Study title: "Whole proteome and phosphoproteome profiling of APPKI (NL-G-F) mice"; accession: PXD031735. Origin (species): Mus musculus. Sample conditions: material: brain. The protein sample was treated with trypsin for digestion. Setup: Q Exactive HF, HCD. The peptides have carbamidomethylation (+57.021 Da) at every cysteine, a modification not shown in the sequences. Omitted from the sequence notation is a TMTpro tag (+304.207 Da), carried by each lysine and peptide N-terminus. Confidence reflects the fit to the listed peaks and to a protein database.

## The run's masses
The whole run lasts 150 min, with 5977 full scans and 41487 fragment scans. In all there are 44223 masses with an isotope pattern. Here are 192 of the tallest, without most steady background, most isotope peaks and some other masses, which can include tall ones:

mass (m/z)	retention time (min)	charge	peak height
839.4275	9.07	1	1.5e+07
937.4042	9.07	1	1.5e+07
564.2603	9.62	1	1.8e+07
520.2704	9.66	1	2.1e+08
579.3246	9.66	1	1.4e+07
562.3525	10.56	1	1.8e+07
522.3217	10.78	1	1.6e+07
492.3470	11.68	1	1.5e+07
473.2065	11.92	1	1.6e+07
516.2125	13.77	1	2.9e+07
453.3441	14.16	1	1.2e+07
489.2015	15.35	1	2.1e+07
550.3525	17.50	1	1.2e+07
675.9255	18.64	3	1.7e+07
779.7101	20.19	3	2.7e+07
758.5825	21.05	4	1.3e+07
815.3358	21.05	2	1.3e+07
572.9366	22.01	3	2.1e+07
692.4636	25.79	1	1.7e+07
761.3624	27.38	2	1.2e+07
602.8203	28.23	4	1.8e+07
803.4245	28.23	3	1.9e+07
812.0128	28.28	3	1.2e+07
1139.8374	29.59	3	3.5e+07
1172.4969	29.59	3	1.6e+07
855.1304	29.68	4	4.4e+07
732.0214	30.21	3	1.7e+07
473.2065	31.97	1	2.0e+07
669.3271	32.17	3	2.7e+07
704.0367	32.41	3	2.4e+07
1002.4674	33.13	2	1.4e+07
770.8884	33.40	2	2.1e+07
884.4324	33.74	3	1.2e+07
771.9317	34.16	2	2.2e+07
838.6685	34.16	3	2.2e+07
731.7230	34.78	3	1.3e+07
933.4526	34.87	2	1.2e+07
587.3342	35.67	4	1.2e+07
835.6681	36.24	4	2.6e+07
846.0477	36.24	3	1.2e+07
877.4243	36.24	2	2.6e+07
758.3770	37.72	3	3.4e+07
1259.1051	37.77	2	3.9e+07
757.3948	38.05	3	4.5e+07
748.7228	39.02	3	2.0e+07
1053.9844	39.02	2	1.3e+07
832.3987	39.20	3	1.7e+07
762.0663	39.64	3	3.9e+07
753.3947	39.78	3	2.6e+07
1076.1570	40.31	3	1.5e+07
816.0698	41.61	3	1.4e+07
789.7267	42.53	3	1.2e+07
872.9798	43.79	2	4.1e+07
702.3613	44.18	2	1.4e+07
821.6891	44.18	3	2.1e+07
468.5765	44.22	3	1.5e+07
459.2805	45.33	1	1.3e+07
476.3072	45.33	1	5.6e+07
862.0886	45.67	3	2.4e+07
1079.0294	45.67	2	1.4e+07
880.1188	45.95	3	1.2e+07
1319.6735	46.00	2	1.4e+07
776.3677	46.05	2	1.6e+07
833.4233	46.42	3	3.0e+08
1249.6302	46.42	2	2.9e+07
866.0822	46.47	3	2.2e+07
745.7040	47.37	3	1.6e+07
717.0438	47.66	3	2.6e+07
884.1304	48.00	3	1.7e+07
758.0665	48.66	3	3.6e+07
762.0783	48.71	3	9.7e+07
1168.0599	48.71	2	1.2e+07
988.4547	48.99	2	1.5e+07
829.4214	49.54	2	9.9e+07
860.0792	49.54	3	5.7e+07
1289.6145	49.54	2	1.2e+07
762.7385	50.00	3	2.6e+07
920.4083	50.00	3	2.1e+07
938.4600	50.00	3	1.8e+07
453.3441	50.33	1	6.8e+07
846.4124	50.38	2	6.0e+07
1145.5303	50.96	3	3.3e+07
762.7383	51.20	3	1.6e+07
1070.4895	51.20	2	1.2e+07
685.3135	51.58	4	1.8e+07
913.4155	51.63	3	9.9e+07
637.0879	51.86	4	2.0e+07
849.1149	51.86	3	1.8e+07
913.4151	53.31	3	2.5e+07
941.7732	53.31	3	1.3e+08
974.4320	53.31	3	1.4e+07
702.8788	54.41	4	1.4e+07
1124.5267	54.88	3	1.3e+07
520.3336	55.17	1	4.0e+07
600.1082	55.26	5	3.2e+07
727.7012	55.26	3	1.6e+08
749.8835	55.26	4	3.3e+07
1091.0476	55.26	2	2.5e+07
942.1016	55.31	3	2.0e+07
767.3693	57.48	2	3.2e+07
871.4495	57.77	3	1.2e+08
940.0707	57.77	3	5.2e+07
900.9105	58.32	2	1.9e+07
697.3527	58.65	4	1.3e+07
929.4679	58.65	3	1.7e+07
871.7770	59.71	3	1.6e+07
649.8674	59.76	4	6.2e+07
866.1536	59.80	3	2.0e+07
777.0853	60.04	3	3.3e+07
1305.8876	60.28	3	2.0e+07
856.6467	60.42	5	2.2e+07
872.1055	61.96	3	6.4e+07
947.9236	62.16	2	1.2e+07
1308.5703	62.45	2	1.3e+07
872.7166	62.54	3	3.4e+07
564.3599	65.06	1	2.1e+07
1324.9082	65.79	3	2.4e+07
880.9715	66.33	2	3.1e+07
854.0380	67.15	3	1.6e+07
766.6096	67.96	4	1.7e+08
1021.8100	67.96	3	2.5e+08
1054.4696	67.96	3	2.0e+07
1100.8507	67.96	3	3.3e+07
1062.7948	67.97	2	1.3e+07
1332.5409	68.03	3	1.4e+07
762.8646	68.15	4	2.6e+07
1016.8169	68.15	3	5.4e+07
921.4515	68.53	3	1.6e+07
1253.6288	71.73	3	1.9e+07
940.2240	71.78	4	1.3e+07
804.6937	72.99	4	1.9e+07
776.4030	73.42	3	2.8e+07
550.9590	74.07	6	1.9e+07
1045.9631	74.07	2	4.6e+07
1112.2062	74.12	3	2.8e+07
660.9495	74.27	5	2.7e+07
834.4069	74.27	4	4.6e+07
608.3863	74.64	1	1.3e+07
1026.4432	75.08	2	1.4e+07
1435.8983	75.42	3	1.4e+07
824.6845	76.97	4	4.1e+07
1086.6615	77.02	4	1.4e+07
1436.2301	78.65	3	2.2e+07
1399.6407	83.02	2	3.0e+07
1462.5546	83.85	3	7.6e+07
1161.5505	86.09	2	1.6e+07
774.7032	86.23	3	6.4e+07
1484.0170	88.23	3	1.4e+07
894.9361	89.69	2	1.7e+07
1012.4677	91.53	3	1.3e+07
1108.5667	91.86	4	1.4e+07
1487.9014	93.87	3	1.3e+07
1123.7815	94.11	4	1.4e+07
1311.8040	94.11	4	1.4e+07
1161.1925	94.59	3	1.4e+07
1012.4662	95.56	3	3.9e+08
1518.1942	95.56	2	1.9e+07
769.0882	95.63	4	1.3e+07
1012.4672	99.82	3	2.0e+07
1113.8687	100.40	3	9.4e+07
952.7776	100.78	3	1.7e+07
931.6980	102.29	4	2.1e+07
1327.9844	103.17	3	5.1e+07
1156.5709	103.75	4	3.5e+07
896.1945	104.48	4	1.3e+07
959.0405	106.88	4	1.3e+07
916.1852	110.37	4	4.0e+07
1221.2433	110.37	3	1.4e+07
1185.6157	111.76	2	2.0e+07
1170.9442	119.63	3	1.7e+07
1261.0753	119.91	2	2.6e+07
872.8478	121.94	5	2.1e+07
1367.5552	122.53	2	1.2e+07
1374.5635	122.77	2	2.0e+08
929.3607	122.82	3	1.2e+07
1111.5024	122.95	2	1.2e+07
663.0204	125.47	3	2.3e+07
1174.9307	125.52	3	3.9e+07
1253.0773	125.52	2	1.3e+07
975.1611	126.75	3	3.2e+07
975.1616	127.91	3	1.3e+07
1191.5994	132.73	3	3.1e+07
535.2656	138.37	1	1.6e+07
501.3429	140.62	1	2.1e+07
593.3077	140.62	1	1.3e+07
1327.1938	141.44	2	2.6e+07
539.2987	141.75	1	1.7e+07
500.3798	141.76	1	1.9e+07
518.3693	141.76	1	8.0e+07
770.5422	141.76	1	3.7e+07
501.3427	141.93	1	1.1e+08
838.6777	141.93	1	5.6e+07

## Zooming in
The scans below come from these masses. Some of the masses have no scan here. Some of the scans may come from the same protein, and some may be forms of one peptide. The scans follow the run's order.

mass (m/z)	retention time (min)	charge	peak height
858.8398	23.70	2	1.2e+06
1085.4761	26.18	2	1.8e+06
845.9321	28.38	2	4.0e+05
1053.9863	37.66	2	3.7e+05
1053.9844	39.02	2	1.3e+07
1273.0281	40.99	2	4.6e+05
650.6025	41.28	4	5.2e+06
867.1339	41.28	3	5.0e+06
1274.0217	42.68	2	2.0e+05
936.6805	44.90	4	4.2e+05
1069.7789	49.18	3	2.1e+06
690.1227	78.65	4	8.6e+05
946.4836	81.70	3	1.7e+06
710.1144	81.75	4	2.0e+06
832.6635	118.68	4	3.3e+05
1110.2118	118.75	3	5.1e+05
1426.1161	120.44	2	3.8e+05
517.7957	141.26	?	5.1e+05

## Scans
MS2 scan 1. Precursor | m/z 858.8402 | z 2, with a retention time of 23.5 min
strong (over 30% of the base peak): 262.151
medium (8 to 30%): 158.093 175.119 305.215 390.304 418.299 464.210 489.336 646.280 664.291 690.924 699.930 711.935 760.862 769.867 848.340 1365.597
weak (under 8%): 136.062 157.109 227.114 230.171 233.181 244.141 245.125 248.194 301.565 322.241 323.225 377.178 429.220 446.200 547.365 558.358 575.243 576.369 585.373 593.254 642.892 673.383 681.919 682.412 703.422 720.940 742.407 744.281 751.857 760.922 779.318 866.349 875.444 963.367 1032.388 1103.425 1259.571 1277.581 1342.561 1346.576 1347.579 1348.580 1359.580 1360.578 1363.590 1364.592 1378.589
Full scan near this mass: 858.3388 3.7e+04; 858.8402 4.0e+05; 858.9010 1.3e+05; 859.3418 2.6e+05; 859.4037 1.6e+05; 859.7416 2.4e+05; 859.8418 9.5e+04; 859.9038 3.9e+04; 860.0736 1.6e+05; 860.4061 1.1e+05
Labelled peaks: 262.15 is y2 | 418.30 is b1 | 664.29 is y6 | 646.28 is y6-H2O | 175.12 is y1 | 390.30 is a1 | 848.34 is y8-H3PO4 | 305.22 is tag ion | 489.34 is b2 | 464.21 is y4 | 158.09 is y1-NH3 | 673.38 is b4-H3PO4 | 245.13 is y2-NH3 | 244.14 is y2-H2O | 446.20 is y4-H2O | 779.32 is y7 | 558.36 is b3-H3PO4 | 157.11 is y1-H2O | 963.37 is y9-H3PO4 | 575.24 is y5-H2O | 593.25 is y5 | 377.18 is y3
First choice: LAS[+79.9663]DS[+79.9663]DAESDSR, probability 0.98
Source protein: MAP kinase-activating death domain protein (Madd, Q80U28)

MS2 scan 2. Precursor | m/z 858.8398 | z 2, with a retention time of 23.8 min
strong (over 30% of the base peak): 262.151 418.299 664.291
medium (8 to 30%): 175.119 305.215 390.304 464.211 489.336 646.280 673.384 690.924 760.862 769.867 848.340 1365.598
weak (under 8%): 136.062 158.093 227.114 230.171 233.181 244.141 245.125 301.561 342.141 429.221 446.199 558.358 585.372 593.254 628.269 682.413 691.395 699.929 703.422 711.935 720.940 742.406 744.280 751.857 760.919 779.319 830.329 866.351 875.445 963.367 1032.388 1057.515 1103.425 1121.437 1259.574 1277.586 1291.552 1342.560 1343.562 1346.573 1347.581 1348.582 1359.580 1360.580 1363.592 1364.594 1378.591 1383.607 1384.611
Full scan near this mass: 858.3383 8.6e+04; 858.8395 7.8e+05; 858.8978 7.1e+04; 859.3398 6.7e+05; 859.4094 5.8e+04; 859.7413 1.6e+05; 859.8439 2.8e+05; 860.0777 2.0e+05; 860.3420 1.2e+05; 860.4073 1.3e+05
The same precursor as scan 1 and at about the same time. Recurring here: that scan's b1, b2, y1, y2, y4, y5, y6 and y7.
Labelled peaks: 262.15 is y2 | 664.29 is y6 | 418.30 is b1 | 390.30 is a1 | 848.34 is y8-H3PO4 | 305.22 is tag ion | 175.12 is y1 | 489.34 is b2 | 464.21 is y4 | 646.28 is y6-H2O | 673.38 is b4-H3PO4 | 245.13 is y2-NH3 | 158.09 is y1-NH3 | 244.14 is y2-H2O | 779.32 is y7 | 558.36 is b3-H3PO4 | 963.37 is y9-H3PO4 | 446.20 is y4-H2O | 593.25 is y5
First choice: LAS[+79.9663]DS[+79.9663]DAESDSR, probability 0.99
Source protein: MAP kinase-activating death domain protein (Madd, Q80U28)

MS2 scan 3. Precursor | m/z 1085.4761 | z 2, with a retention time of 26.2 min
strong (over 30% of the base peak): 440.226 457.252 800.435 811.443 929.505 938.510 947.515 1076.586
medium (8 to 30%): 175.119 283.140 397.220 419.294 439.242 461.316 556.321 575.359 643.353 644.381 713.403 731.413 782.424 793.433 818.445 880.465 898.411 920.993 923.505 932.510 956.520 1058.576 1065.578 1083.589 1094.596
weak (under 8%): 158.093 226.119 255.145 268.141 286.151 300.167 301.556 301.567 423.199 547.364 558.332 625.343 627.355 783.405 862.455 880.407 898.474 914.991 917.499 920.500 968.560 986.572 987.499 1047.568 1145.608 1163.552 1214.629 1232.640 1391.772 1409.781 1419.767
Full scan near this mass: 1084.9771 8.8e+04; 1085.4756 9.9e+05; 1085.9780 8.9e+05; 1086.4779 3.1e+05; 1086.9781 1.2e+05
Labelled peaks: 457.25 is y4 | 811.44 is y8 | 1076.59 is y11-H3PO4 | 440.23 is y4-NH3 | 644.38 is b3-H3PO4 | 175.12 is y1 | 556.32 is y5 | 461.32 is b1 | 283.14 is internal PGQ | 397.22 is y8-H2O++ | 793.43 is y8-H2O | 439.24 is y4-H2O | 880.47 is y9-H3PO4 | 643.35 is y6 | 575.36 is b2 | 731.41 is b4-H3PO4 | 898.41 is b5-H3PO4 | 625.34 is y6-H2O | 558.33 is b2-NH3 | 286.15 is y2-NH3 | 547.36 is a2 | 158.09 is y1-NH3
First choice: RNS[+79.9663]SS[+79.9663]PVS[+79.9663]PASVPGQR, probability 0.70 / RNSS[+79.9663]S[+79.9663]PVS[+79.9663]PASVPGQR, probability 0.25
Same sequence; the site is what is uncertain.
Source protein: Probable E3 ubiquitin-protein ligase IRF2BPL (Irf2bpl, Q8K3X4)

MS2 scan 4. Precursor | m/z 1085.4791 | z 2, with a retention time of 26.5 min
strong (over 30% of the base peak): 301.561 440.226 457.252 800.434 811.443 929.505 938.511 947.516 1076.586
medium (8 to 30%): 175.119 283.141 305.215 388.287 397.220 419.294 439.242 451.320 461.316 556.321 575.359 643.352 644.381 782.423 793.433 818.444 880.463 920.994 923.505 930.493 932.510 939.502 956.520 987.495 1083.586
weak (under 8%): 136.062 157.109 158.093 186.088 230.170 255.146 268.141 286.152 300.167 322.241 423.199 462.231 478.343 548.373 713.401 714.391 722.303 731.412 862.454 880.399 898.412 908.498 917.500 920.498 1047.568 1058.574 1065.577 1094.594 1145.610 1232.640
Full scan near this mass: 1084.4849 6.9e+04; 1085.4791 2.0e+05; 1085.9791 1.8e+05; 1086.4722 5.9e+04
Labelled peaks: 457.25 is y4 | 811.44 is y8 | 1076.59 is y11-H3PO4 | 440.23 is y4-NH3 | 175.12 is y1 | 644.38 is b3-H3PO4 | 283.14 is internal PGQ | 397.22 is y8-H2O++ | 461.32 is b1 | 305.22 is tag ion | 556.32 is y5 | 439.24 is y4-H2O | 880.46 is y9-H3PO4 | 643.35 is y6 | 575.36 is b2 | 793.43 is y8-H2O | 898.41 is b5-H3PO4 | 731.41 is b4-H3PO4 | 158.09 is y1-NH3 | 157.11 is y1-H2O | 186.09 is internal GQ | 714.39 is y7 | 286.15 is y2-NH3
First choice: RNS[+79.9663]SS[+79.9663]PVS[+79.9663]PASVPGQR, probability 0.70 / RNSS[+79.9663]S[+79.9663]PVS[+79.9663]PASVPGQR, probability 0.30
Same sequence; the site is what is uncertain.
Source protein: Probable E3 ubiquitin-protein ligase IRF2BPL (Irf2bpl, Q8K3X4)

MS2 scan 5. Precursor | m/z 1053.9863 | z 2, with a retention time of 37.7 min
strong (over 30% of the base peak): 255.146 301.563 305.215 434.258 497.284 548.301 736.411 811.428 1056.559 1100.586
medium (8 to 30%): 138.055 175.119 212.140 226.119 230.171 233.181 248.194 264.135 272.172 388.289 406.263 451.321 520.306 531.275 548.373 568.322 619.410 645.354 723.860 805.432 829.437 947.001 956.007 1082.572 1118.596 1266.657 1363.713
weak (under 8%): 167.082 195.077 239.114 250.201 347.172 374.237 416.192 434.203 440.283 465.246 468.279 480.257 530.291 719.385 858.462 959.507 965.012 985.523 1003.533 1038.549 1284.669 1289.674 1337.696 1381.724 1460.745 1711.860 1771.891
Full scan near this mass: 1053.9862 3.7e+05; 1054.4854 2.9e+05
Labelled peaks: 736.41 is y7 | 548.30 is b2 | 497.28 is y4 | 434.26 is b1 | 1100.59 is y11-H3PO4 | 305.22 is tag ion | 811.43 is b5-H3PO4 | 255.15 is y2-NH3 | 520.31 is a2 | 645.35 is b3 | 272.17 is y2 | 568.32 is y5 | 226.12 is internal PQ | 406.26 is a1 | 175.12 is y1 | 531.28 is b2-NH3 | 805.43 is y8-H3PO4 | 719.39 is y7-NH3 | 480.26 is y4-NH3 | 1003.53 is y10-H3PO4 | 530.29 is b2-H2O | 465.25 is internal PAAPQ
First choice: ENPPS[+79.9663]PPTS[+79.9663]PAAPQPR, probability 0.98
Source protein: Swi5-dependent recombination DNA repair protein 1 homolog (Sfr1, Q8BP27)

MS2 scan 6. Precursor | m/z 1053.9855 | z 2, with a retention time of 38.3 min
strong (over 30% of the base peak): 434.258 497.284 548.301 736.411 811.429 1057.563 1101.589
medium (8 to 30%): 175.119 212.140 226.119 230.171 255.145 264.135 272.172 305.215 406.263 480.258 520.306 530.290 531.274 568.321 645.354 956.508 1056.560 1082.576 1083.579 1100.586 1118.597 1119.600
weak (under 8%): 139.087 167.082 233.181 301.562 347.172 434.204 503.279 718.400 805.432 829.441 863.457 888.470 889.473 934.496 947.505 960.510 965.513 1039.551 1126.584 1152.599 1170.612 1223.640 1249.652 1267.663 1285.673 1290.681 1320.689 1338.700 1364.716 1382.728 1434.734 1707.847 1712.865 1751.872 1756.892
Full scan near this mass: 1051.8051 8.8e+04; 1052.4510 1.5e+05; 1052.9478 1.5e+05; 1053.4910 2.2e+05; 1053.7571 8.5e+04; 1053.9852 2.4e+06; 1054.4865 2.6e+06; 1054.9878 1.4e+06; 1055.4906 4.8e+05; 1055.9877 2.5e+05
Same precursor as scan 5. Shared peaks include scan 5's b1, b2, b3, y1, y2, y4, y5 and y7.
Labelled peaks: 548.30 is b2 | 736.41 is y7 | 434.26 is b1 | 497.28 is y4 | 811.43 is b5-H3PO4 | 255.15 is y2-NH3 | 520.31 is a2 | 645.35 is b3 | 568.32 is y5 | 272.17 is y2 | 406.26 is a1 | 1100.59 is y11-H3PO4 | 531.27 is b2-NH3 | 226.12 is internal PQ | 305.22 is tag ion | 175.12 is y1 | 480.26 is y4-NH3 | 530.29 is b2-H2O | 805.43 is y8-H3PO4
First choice: ENPPS[+79.9663]PPTS[+79.9663]PAAPQPR, probability 0.95
Source protein: Swi5-dependent recombination DNA repair protein 1 homolog (Sfr1, Q8BP27)

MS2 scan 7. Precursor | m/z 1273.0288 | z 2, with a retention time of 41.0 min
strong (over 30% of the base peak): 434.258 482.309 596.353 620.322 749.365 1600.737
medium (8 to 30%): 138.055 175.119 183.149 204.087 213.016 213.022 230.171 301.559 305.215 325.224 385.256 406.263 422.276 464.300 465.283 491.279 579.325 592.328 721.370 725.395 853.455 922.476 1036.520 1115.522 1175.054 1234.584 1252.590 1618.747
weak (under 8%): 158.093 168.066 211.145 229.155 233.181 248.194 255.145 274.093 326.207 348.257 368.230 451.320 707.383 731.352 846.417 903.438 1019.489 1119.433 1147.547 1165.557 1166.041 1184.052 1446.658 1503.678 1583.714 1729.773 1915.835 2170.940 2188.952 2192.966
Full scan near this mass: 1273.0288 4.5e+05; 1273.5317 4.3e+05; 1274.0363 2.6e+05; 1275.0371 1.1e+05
Labelled peaks: 482.31 is y4 | 749.37 is b4 | 620.32 is b3 | 434.26 is b1 | 596.35 is y5 | 721.37 is a4 | 175.12 is y1 | 465.28 is y4-NH3 | 592.33 is a3 | 305.22 is tag ion | 406.26 is a1 | 853.46 is y7 | 922.48 is y8-H3PO4 | 1036.52 is y9-H3PO4 | 491.28 is b2 | 725.40 is y6 | 464.30 is y4-H2O | 1115.52 is b8 | 385.26 is y3 | 183.15 is internal PL-CO | 579.33 is y5-NH3 | 368.23 is y3-NH3 | 1165.56 is y10-H3PO4 | 903.44 is b6 | 158.09 is y1-NH3 | 211.15 is internal PL | 846.42 is b5 | 707.38 is y6-H2O | 731.35 is b4-H2O
First choice: EGEEPGPDS[+79.9663]ENS[+79.9663]QENPPLR, probability 0.99
Source protein: MAP kinase-activating death domain protein (Madd, Q80U28)

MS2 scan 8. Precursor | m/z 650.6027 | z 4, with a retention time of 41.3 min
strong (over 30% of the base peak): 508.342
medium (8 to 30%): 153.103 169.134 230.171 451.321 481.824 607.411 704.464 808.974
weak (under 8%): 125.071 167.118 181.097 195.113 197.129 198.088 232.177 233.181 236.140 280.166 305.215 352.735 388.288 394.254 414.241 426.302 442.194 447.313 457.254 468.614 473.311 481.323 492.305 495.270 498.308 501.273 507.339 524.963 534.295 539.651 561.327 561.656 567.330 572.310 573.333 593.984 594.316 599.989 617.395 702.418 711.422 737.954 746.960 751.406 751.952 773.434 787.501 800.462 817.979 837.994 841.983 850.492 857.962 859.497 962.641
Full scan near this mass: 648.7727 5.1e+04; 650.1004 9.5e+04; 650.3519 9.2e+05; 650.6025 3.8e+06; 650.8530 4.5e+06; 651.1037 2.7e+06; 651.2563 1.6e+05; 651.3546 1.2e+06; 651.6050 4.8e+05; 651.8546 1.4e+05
Labelled peaks: 508.34 is y2 | 169.13 is internal PV-CO | 607.41 is y3 | 481.82 is b3-H3PO4++ | 704.46 is y4 | 451.32 is y1 | 808.97 is b9-H3PO4++ | 702.42 is b7-H3PO4++ | 305.22 is tag ion | 352.74 is y4++ | 394.25 is y5-H3PO4++ | 197.13 is internal PV | 501.27 is b7+++ | 962.64 is b3-H3PO4 | 751.41 is b7++ | 787.50 is y5-H3PO4 | 857.96 is b9++ | 751.95 is b8-H3PO4++ | 447.31 is b2++ | 534.30 is b8+++ | 442.19 is internal PTEN | 572.31 is b9+++
First choice: KRS[+79.9663]PTENVNT[+79.9663]PVGK, probability 0.98
Source protein: MAP kinase-activating death domain protein (Madd, Q80U28)

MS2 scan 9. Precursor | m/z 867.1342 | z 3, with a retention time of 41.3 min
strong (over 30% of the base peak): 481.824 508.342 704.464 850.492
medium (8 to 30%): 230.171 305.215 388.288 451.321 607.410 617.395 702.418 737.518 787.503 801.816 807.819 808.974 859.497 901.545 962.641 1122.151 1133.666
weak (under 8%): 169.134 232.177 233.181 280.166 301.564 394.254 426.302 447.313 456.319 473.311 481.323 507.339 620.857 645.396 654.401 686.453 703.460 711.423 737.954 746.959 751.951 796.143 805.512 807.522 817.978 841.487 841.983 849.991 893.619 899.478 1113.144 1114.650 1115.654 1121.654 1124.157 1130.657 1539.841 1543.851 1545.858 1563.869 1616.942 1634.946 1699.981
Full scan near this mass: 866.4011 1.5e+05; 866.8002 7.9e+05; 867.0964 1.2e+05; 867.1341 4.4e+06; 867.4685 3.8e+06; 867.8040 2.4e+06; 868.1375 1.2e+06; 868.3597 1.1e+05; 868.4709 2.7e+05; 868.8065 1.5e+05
Same neutral mass as scan 8, at another charge and at about the same time. Recurring here: that scan's b2++, y1, y2, y3 and y4.
Labelled peaks: 704.46 is y4 | 508.34 is y2 | 481.82 is b3-H3PO4++ | 451.32 is y1 | 305.22 is tag ion | 962.64 is b3-H3PO4 | 787.50 is y5-H3PO4 | 702.42 is b7-H3PO4++ | 607.41 is y3 | 808.97 is b9-H3PO4++ | 901.55 is y6-H3PO4 | 737.52 is b1 | 645.40 is b6-H3PO4++ | 686.45 is y4-H2O | 1115.65 is y8-H3PO4 13C | 1616.94 is b9-H3PO4 | 447.31 is b2++ | 1114.65 is y8-H3PO4 | 620.86 is b5-H2O++ | 751.95 is b8-H3PO4++ | 893.62 is b2 | 899.48 is b10-H3PO4++ | 394.25 is y5-H3PO4++
First choice: KRS[+79.9663]PTENVNT[+79.9663]PVGK, probability 0.99
Source protein: MAP kinase-activating death domain protein (Madd, Q80U28)

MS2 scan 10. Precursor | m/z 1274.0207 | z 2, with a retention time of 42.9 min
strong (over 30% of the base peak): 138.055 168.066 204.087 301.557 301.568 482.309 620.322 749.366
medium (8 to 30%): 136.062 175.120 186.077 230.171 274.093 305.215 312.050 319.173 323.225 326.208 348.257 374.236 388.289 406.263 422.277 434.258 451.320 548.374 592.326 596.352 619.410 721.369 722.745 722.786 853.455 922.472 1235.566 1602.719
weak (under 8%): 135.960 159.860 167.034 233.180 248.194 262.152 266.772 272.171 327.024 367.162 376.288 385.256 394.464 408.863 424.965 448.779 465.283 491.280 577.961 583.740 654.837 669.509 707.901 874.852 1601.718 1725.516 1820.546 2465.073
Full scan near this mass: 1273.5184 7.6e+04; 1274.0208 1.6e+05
Labelled peaks: 482.31 is y4 | 620.32 is b3 | 749.37 is b4 | 305.22 is tag ion | 434.26 is b1 | 175.12 is y1 | 721.37 is a4 | 406.26 is a1 | 596.35 is y5 | 922.47 is y8-H3PO4 | 853.46 is y7 | 592.33 is a3 | 465.28 is y4-NH3 | 491.28 is b2 | 367.16 is internal PGPD | 385.26 is y3
First choice: EGEEPGPDS[+79.9663]EN[+0.9840]S[+79.9663]QENPPLR with an M+1 precursor, probability 0.85
Source protein: MAP kinase-activating death domain protein (Madd, Q80U28)

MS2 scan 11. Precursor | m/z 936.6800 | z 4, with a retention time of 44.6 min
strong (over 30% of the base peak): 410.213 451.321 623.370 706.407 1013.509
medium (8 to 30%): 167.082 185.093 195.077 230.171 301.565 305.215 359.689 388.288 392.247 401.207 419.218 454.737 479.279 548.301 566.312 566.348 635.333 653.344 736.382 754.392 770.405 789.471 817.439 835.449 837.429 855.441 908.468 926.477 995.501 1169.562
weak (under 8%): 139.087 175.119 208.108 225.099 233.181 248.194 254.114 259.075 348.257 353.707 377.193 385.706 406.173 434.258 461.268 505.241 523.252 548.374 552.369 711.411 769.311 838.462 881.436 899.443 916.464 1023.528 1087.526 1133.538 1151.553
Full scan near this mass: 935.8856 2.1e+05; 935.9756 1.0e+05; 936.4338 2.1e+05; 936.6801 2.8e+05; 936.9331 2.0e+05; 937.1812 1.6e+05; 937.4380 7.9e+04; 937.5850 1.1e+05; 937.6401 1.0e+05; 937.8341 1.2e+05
Labelled peaks: 451.32 is y1 | 623.37 is y3 | 1013.51 is b8 | 706.41 is y4-CH4SO | 305.22 is tag ion | 926.48 is b7 | 566.31 is b3 | 653.34 is b4 | 754.39 is b5 | 855.44 is b6 | 566.35 is y2 | 736.38 is b5-H2O | 837.43 is b6-H2O | 770.41 is y4 | 167.08 is internal PS-H2O | 392.25 is b1 | 908.47 is b7-H2O | 835.45 is y5-CH4SO | 1169.56 is b10-H3PO4 | 479.28 is b2 | 635.33 is b4-H2O | 548.30 is b3-H2O | 185.09 is internal PS | 995.50 is b8-H2O | 461.27 is b2-H2O | 385.71 is y4++ | 899.44 is y5 | 1023.53 is y7-CH4SO | 353.71 is y4-CH4SO++ | 225.10 is internal HS | 1087.53 is y7 | 881.44 is y5-H2O | 377.19 is y4-NH3++
First choice: SSSSTTASSS[+79.9663]PSTVVHSAHSEAADSTEM[+15.9949]GDK with an M+1 precursor, probability 0.60 / SSSSTTASSSPSTVVHSAHS[+79.9663]EAADSTEM[+15.9949]GDK with an M+1 precursor, probability 0.10 / SSSSTTASSSPS[+79.9663]TVVHSAHSEAADSTEM[+15.9949]GDK with an M+1 precursor, probability 0.10 / SSSSTTASSSPSTVVHS[+79.9663]AHSEAADSTEM[+15.9949]GDK with an M+1 precursor, probability 0.10
Same sequence; the site is what is uncertain.
Source protein: MAP kinase-activating death domain protein (Madd, Q80U28)

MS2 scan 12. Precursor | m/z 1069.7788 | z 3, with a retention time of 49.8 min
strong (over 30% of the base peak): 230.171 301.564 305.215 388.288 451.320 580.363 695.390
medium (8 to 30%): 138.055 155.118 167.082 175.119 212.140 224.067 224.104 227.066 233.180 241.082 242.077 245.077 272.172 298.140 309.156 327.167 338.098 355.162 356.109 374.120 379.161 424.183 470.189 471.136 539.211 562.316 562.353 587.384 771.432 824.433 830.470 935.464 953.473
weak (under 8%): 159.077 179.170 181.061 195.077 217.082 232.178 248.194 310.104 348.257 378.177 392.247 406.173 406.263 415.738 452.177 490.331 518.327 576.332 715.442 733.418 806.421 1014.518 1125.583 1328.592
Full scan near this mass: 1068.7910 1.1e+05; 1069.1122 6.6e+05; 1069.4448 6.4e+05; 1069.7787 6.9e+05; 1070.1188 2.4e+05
Labelled peaks: no ion series assigned
First choice: no reliable match

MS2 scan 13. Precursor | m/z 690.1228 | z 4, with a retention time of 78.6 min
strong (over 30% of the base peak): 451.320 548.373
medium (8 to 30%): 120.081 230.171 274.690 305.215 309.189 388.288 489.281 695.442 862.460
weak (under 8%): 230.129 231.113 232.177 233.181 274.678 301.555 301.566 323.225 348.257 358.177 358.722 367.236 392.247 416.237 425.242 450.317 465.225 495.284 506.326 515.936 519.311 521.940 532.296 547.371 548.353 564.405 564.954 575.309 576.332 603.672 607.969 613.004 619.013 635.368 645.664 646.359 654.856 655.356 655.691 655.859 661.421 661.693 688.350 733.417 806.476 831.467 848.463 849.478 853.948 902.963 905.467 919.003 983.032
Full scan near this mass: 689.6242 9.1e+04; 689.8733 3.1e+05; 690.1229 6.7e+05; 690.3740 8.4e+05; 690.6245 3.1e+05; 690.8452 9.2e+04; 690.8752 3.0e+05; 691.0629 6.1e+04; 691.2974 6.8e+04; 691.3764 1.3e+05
Labelled peaks: 548.37 is y2 | 451.32 is y1 | 274.69 is y2++ | 120.08 is imm. F | 305.22 is tag ion | 695.44 is y3 | 862.46 is b10-H3PO4++ | 309.19 is b3-H3PO4++ | 521.94 is b8+++ | 831.47 is b5-H3PO4 | 983.03 is b12-H3PO4++ | 416.24 is b5-H3PO4++ | 607.97 is b10+++ | 919.00 is b11-H3PO4++ | 733.42 is b8-H3PO4++ | 465.23 is b5++ | 392.25 is b1 | 806.48 is y4-NH3 | 358.72 is b4-H3PO4++ | 274.68 is b2++ | 655.86 is y8++ 13C | 548.35 is b2 | 358.18 is b3++ | 655.36 is y8++ | 635.37 is internal DKS | 688.35 is b12+++ | 645.66 is b11+++ | 564.95 is b9+++
First choice: SRS[+79.9663]VDKSDEELQFPK, probability 0.99
Source protein: Protein spire homolog 1 (Spire1, Q52KF3)

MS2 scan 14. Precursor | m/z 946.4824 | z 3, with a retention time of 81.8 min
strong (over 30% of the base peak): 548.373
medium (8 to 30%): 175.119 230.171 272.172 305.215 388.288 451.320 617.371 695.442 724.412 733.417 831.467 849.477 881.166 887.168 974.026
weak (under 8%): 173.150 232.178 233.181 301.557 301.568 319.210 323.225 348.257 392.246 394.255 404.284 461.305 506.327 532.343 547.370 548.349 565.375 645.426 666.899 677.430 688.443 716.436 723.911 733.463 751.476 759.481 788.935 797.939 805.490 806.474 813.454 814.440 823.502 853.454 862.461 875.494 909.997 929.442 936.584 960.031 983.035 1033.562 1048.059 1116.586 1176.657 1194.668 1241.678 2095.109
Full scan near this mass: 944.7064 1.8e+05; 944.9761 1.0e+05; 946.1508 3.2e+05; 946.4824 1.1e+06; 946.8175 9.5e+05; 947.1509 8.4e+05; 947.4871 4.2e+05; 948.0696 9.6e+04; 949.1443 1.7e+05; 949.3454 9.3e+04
Against scan 13, the neutral mass is about 79.96 Da heavier. The peaks in common include that scan's b1, b2, y1, y2 and y3.
Labelled peaks: 548.37 is y2 | 451.32 is y1 | 831.47 is b5-H3PO4 | 305.22 is tag ion | 695.44 is y3 | 617.37 is b3-H3PO4 | 548.35 is b2 | 392.25 is b1 | 806.47 is y4-NH3 | 936.58 is y5 | 929.44 is b5 | 716.44 is b4-H3PO4 | 677.43 is y3-H2O | 1176.66 is y7-H2O | 805.49 is y4-H2O | 823.50 is y4 | 1194.67 is y7
First choice: SRS[+79.9663]VDKS[+79.9663]DEELQFPK, probability 0.99
Source protein: Protein spire homolog 1 (Spire1, Q52KF3)

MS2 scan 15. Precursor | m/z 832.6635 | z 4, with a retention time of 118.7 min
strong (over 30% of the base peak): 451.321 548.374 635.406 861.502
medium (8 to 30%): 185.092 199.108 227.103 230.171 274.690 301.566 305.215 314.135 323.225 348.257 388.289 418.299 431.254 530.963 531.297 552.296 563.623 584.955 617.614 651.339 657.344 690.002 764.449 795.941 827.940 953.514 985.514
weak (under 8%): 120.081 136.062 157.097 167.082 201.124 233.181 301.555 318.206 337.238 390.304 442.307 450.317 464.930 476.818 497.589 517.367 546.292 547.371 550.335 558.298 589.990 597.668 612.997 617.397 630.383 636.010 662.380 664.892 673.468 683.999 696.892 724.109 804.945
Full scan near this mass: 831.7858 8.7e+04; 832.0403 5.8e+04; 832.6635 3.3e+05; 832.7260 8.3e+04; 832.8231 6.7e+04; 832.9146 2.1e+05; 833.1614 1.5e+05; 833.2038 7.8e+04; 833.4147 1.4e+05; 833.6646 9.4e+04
Labelled peaks: 548.37 is y2 | 451.32 is y1 | 635.41 is y3 | 861.50 is y5 | 227.10 is internal PE | 199.11 is internal TP | 314.14 is internal PES | 274.69 is y2++ | 431.25 is y5++ | 764.45 is y4 | 305.22 is tag ion | 185.09 is internal SP | 418.30 is b1 | 617.61 is b12+++ | 617.40 is y3-H2O | 662.38 is b9-H3PO4++ | 337.24 is b3++ | 673.47 is b3 | 201.12 is internal LS | 120.08 is imm. F | 550.34 is b7-H3PO4++ | 167.08 is internal SP-H2O | 157.10 is internal SP-CO | 442.31 is b5++ | 517.37 is b2 | 318.21 is y3++ | 390.30 is a1 | 476.82 is b6-H3PO4++
First choice: LVRPLS[+79.9663]M[+15.9949]SHS[+79.9663]FDLSDVTTPESPK, probability 0.45 / LVRPLS[+79.9663]M[+15.9949]SHSFDLS[+79.9663]DVTTPESPK, probability 0.25 / LVRPLS[+79.9663]M[+15.9949]SHSFDLSDVTT[+79.9663]PESPK, probability 0.15
Same sequence; the site is what is uncertain.
Source protein: Protein spire homolog 1 (Spire1, Q52KF3)

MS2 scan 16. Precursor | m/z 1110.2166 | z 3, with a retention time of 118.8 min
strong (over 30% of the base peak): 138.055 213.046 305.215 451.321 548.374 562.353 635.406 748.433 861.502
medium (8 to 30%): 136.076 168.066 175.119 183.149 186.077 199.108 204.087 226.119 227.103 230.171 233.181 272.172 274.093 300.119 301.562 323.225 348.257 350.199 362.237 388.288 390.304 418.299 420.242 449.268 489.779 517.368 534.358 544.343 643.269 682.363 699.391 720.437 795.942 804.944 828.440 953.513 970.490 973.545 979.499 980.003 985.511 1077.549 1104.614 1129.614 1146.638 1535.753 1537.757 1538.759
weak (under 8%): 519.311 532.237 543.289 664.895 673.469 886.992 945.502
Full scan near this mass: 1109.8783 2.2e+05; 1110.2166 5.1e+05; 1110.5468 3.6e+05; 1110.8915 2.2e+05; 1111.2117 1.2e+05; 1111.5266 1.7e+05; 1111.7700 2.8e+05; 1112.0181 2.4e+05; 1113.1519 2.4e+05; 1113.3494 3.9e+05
Labelled peaks: 548.37 is y2 | 451.32 is y1 | 861.50 is y5 | 635.41 is y3 | 305.22 is tag ion | 418.30 is b1 | 517.37 is b2 | 390.30 is a1 | 673.47 is b3
First choice: LVRPLSM[+15.9949]SHSFDLSDVT[+79.9663]T[+79.9663]PESPK with an M+1 precursor, probability 0.20 / LVRPLSM[+15.9949]SHSFDLS[+79.9663]DVTT[+79.9663]PESPK with an M+1 precursor, probability 0.20 / LVRPLSM[+15.9949]SHSFDLS[+79.9663]DVT[+79.9663]TPESPK with an M+1 precursor, probability 0.05 / LVRPLSM[+15.9949]SHS[+79.9663]FDLS[+79.9663]DVTTPESPK with an M+1 precursor, probability 0.05
Same sequence; the site is what is uncertain.
Source protein: Protein spire homolog 1 (Spire1, Q52KF3), if the peptide is right

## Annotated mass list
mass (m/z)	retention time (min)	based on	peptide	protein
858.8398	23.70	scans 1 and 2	LAS[+79.9663]DS[+79.9663]DAESDSR	Madd
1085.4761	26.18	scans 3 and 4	RNS[+79.9663]SS[+79.9663]PVS[+79.9663]PASVPGQR (site uncertain)	Irf2bpl
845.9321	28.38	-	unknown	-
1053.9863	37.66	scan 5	ENPPS[+79.9663]PPTS[+79.9663]PAAPQPR	Sfr1
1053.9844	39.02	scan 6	ENPPS[+79.9663]PPTS[+79.9663]PAAPQPR	Sfr1
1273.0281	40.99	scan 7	EGEEPGPDS[+79.9663]ENS[+79.9663]QENPPLR	Madd
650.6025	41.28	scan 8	KRS[+79.9663]PTENVNT[+79.9663]PVGK	Madd
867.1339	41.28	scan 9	KRS[+79.9663]PTENVNT[+79.9663]PVGK	Madd
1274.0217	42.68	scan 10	EGEEPGPDS[+79.9663]EN[+0.9840]S[+79.9663]QENPPLR with an M+1 precursor	Madd
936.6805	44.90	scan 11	SSSSTTASSS[+79.9663]PSTVVHSAHSEAADSTEM[+15.9949]GDK with an M+1 precursor (site uncertain)	Madd
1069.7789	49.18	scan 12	unknown	-
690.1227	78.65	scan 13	SRS[+79.9663]VDKSDEELQFPK	Spire1
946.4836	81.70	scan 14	SRS[+79.9663]VDKS[+79.9663]DEELQFPK	Spire1
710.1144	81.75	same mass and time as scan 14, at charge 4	SRS[+79.9663]VDKS[+79.9663]DEELQFPK	Spire1
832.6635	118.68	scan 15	LVRPLS[+79.9663]M[+15.9949]SHS[+79.9663]FDLSDVTTPESPK (site uncertain)	Spire1
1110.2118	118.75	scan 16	LVRPLSM[+15.9949]SHSFDLSDVT[+79.9663]T[+79.9663]PESPK with an M+1 precursor (only a guess)	Spire1, if the peptide is right
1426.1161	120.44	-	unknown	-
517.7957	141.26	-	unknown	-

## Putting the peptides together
- Scans 1, 2, 7, 8, 9, 10 and 11: 4 peptides of MAP kinase-activating death domain protein (Madd, Q80U28). These scans cover residues 680-729, 815-826 and 1056-1069 of its 1577 residues.
- Scans 13, 14 and 15: 2 peptides of Protein spire homolog 1 (Spire1, Q52KF3). These scans cover residues 238-260 and 518-532 of its 598 residues. Scan 16 may belong here too.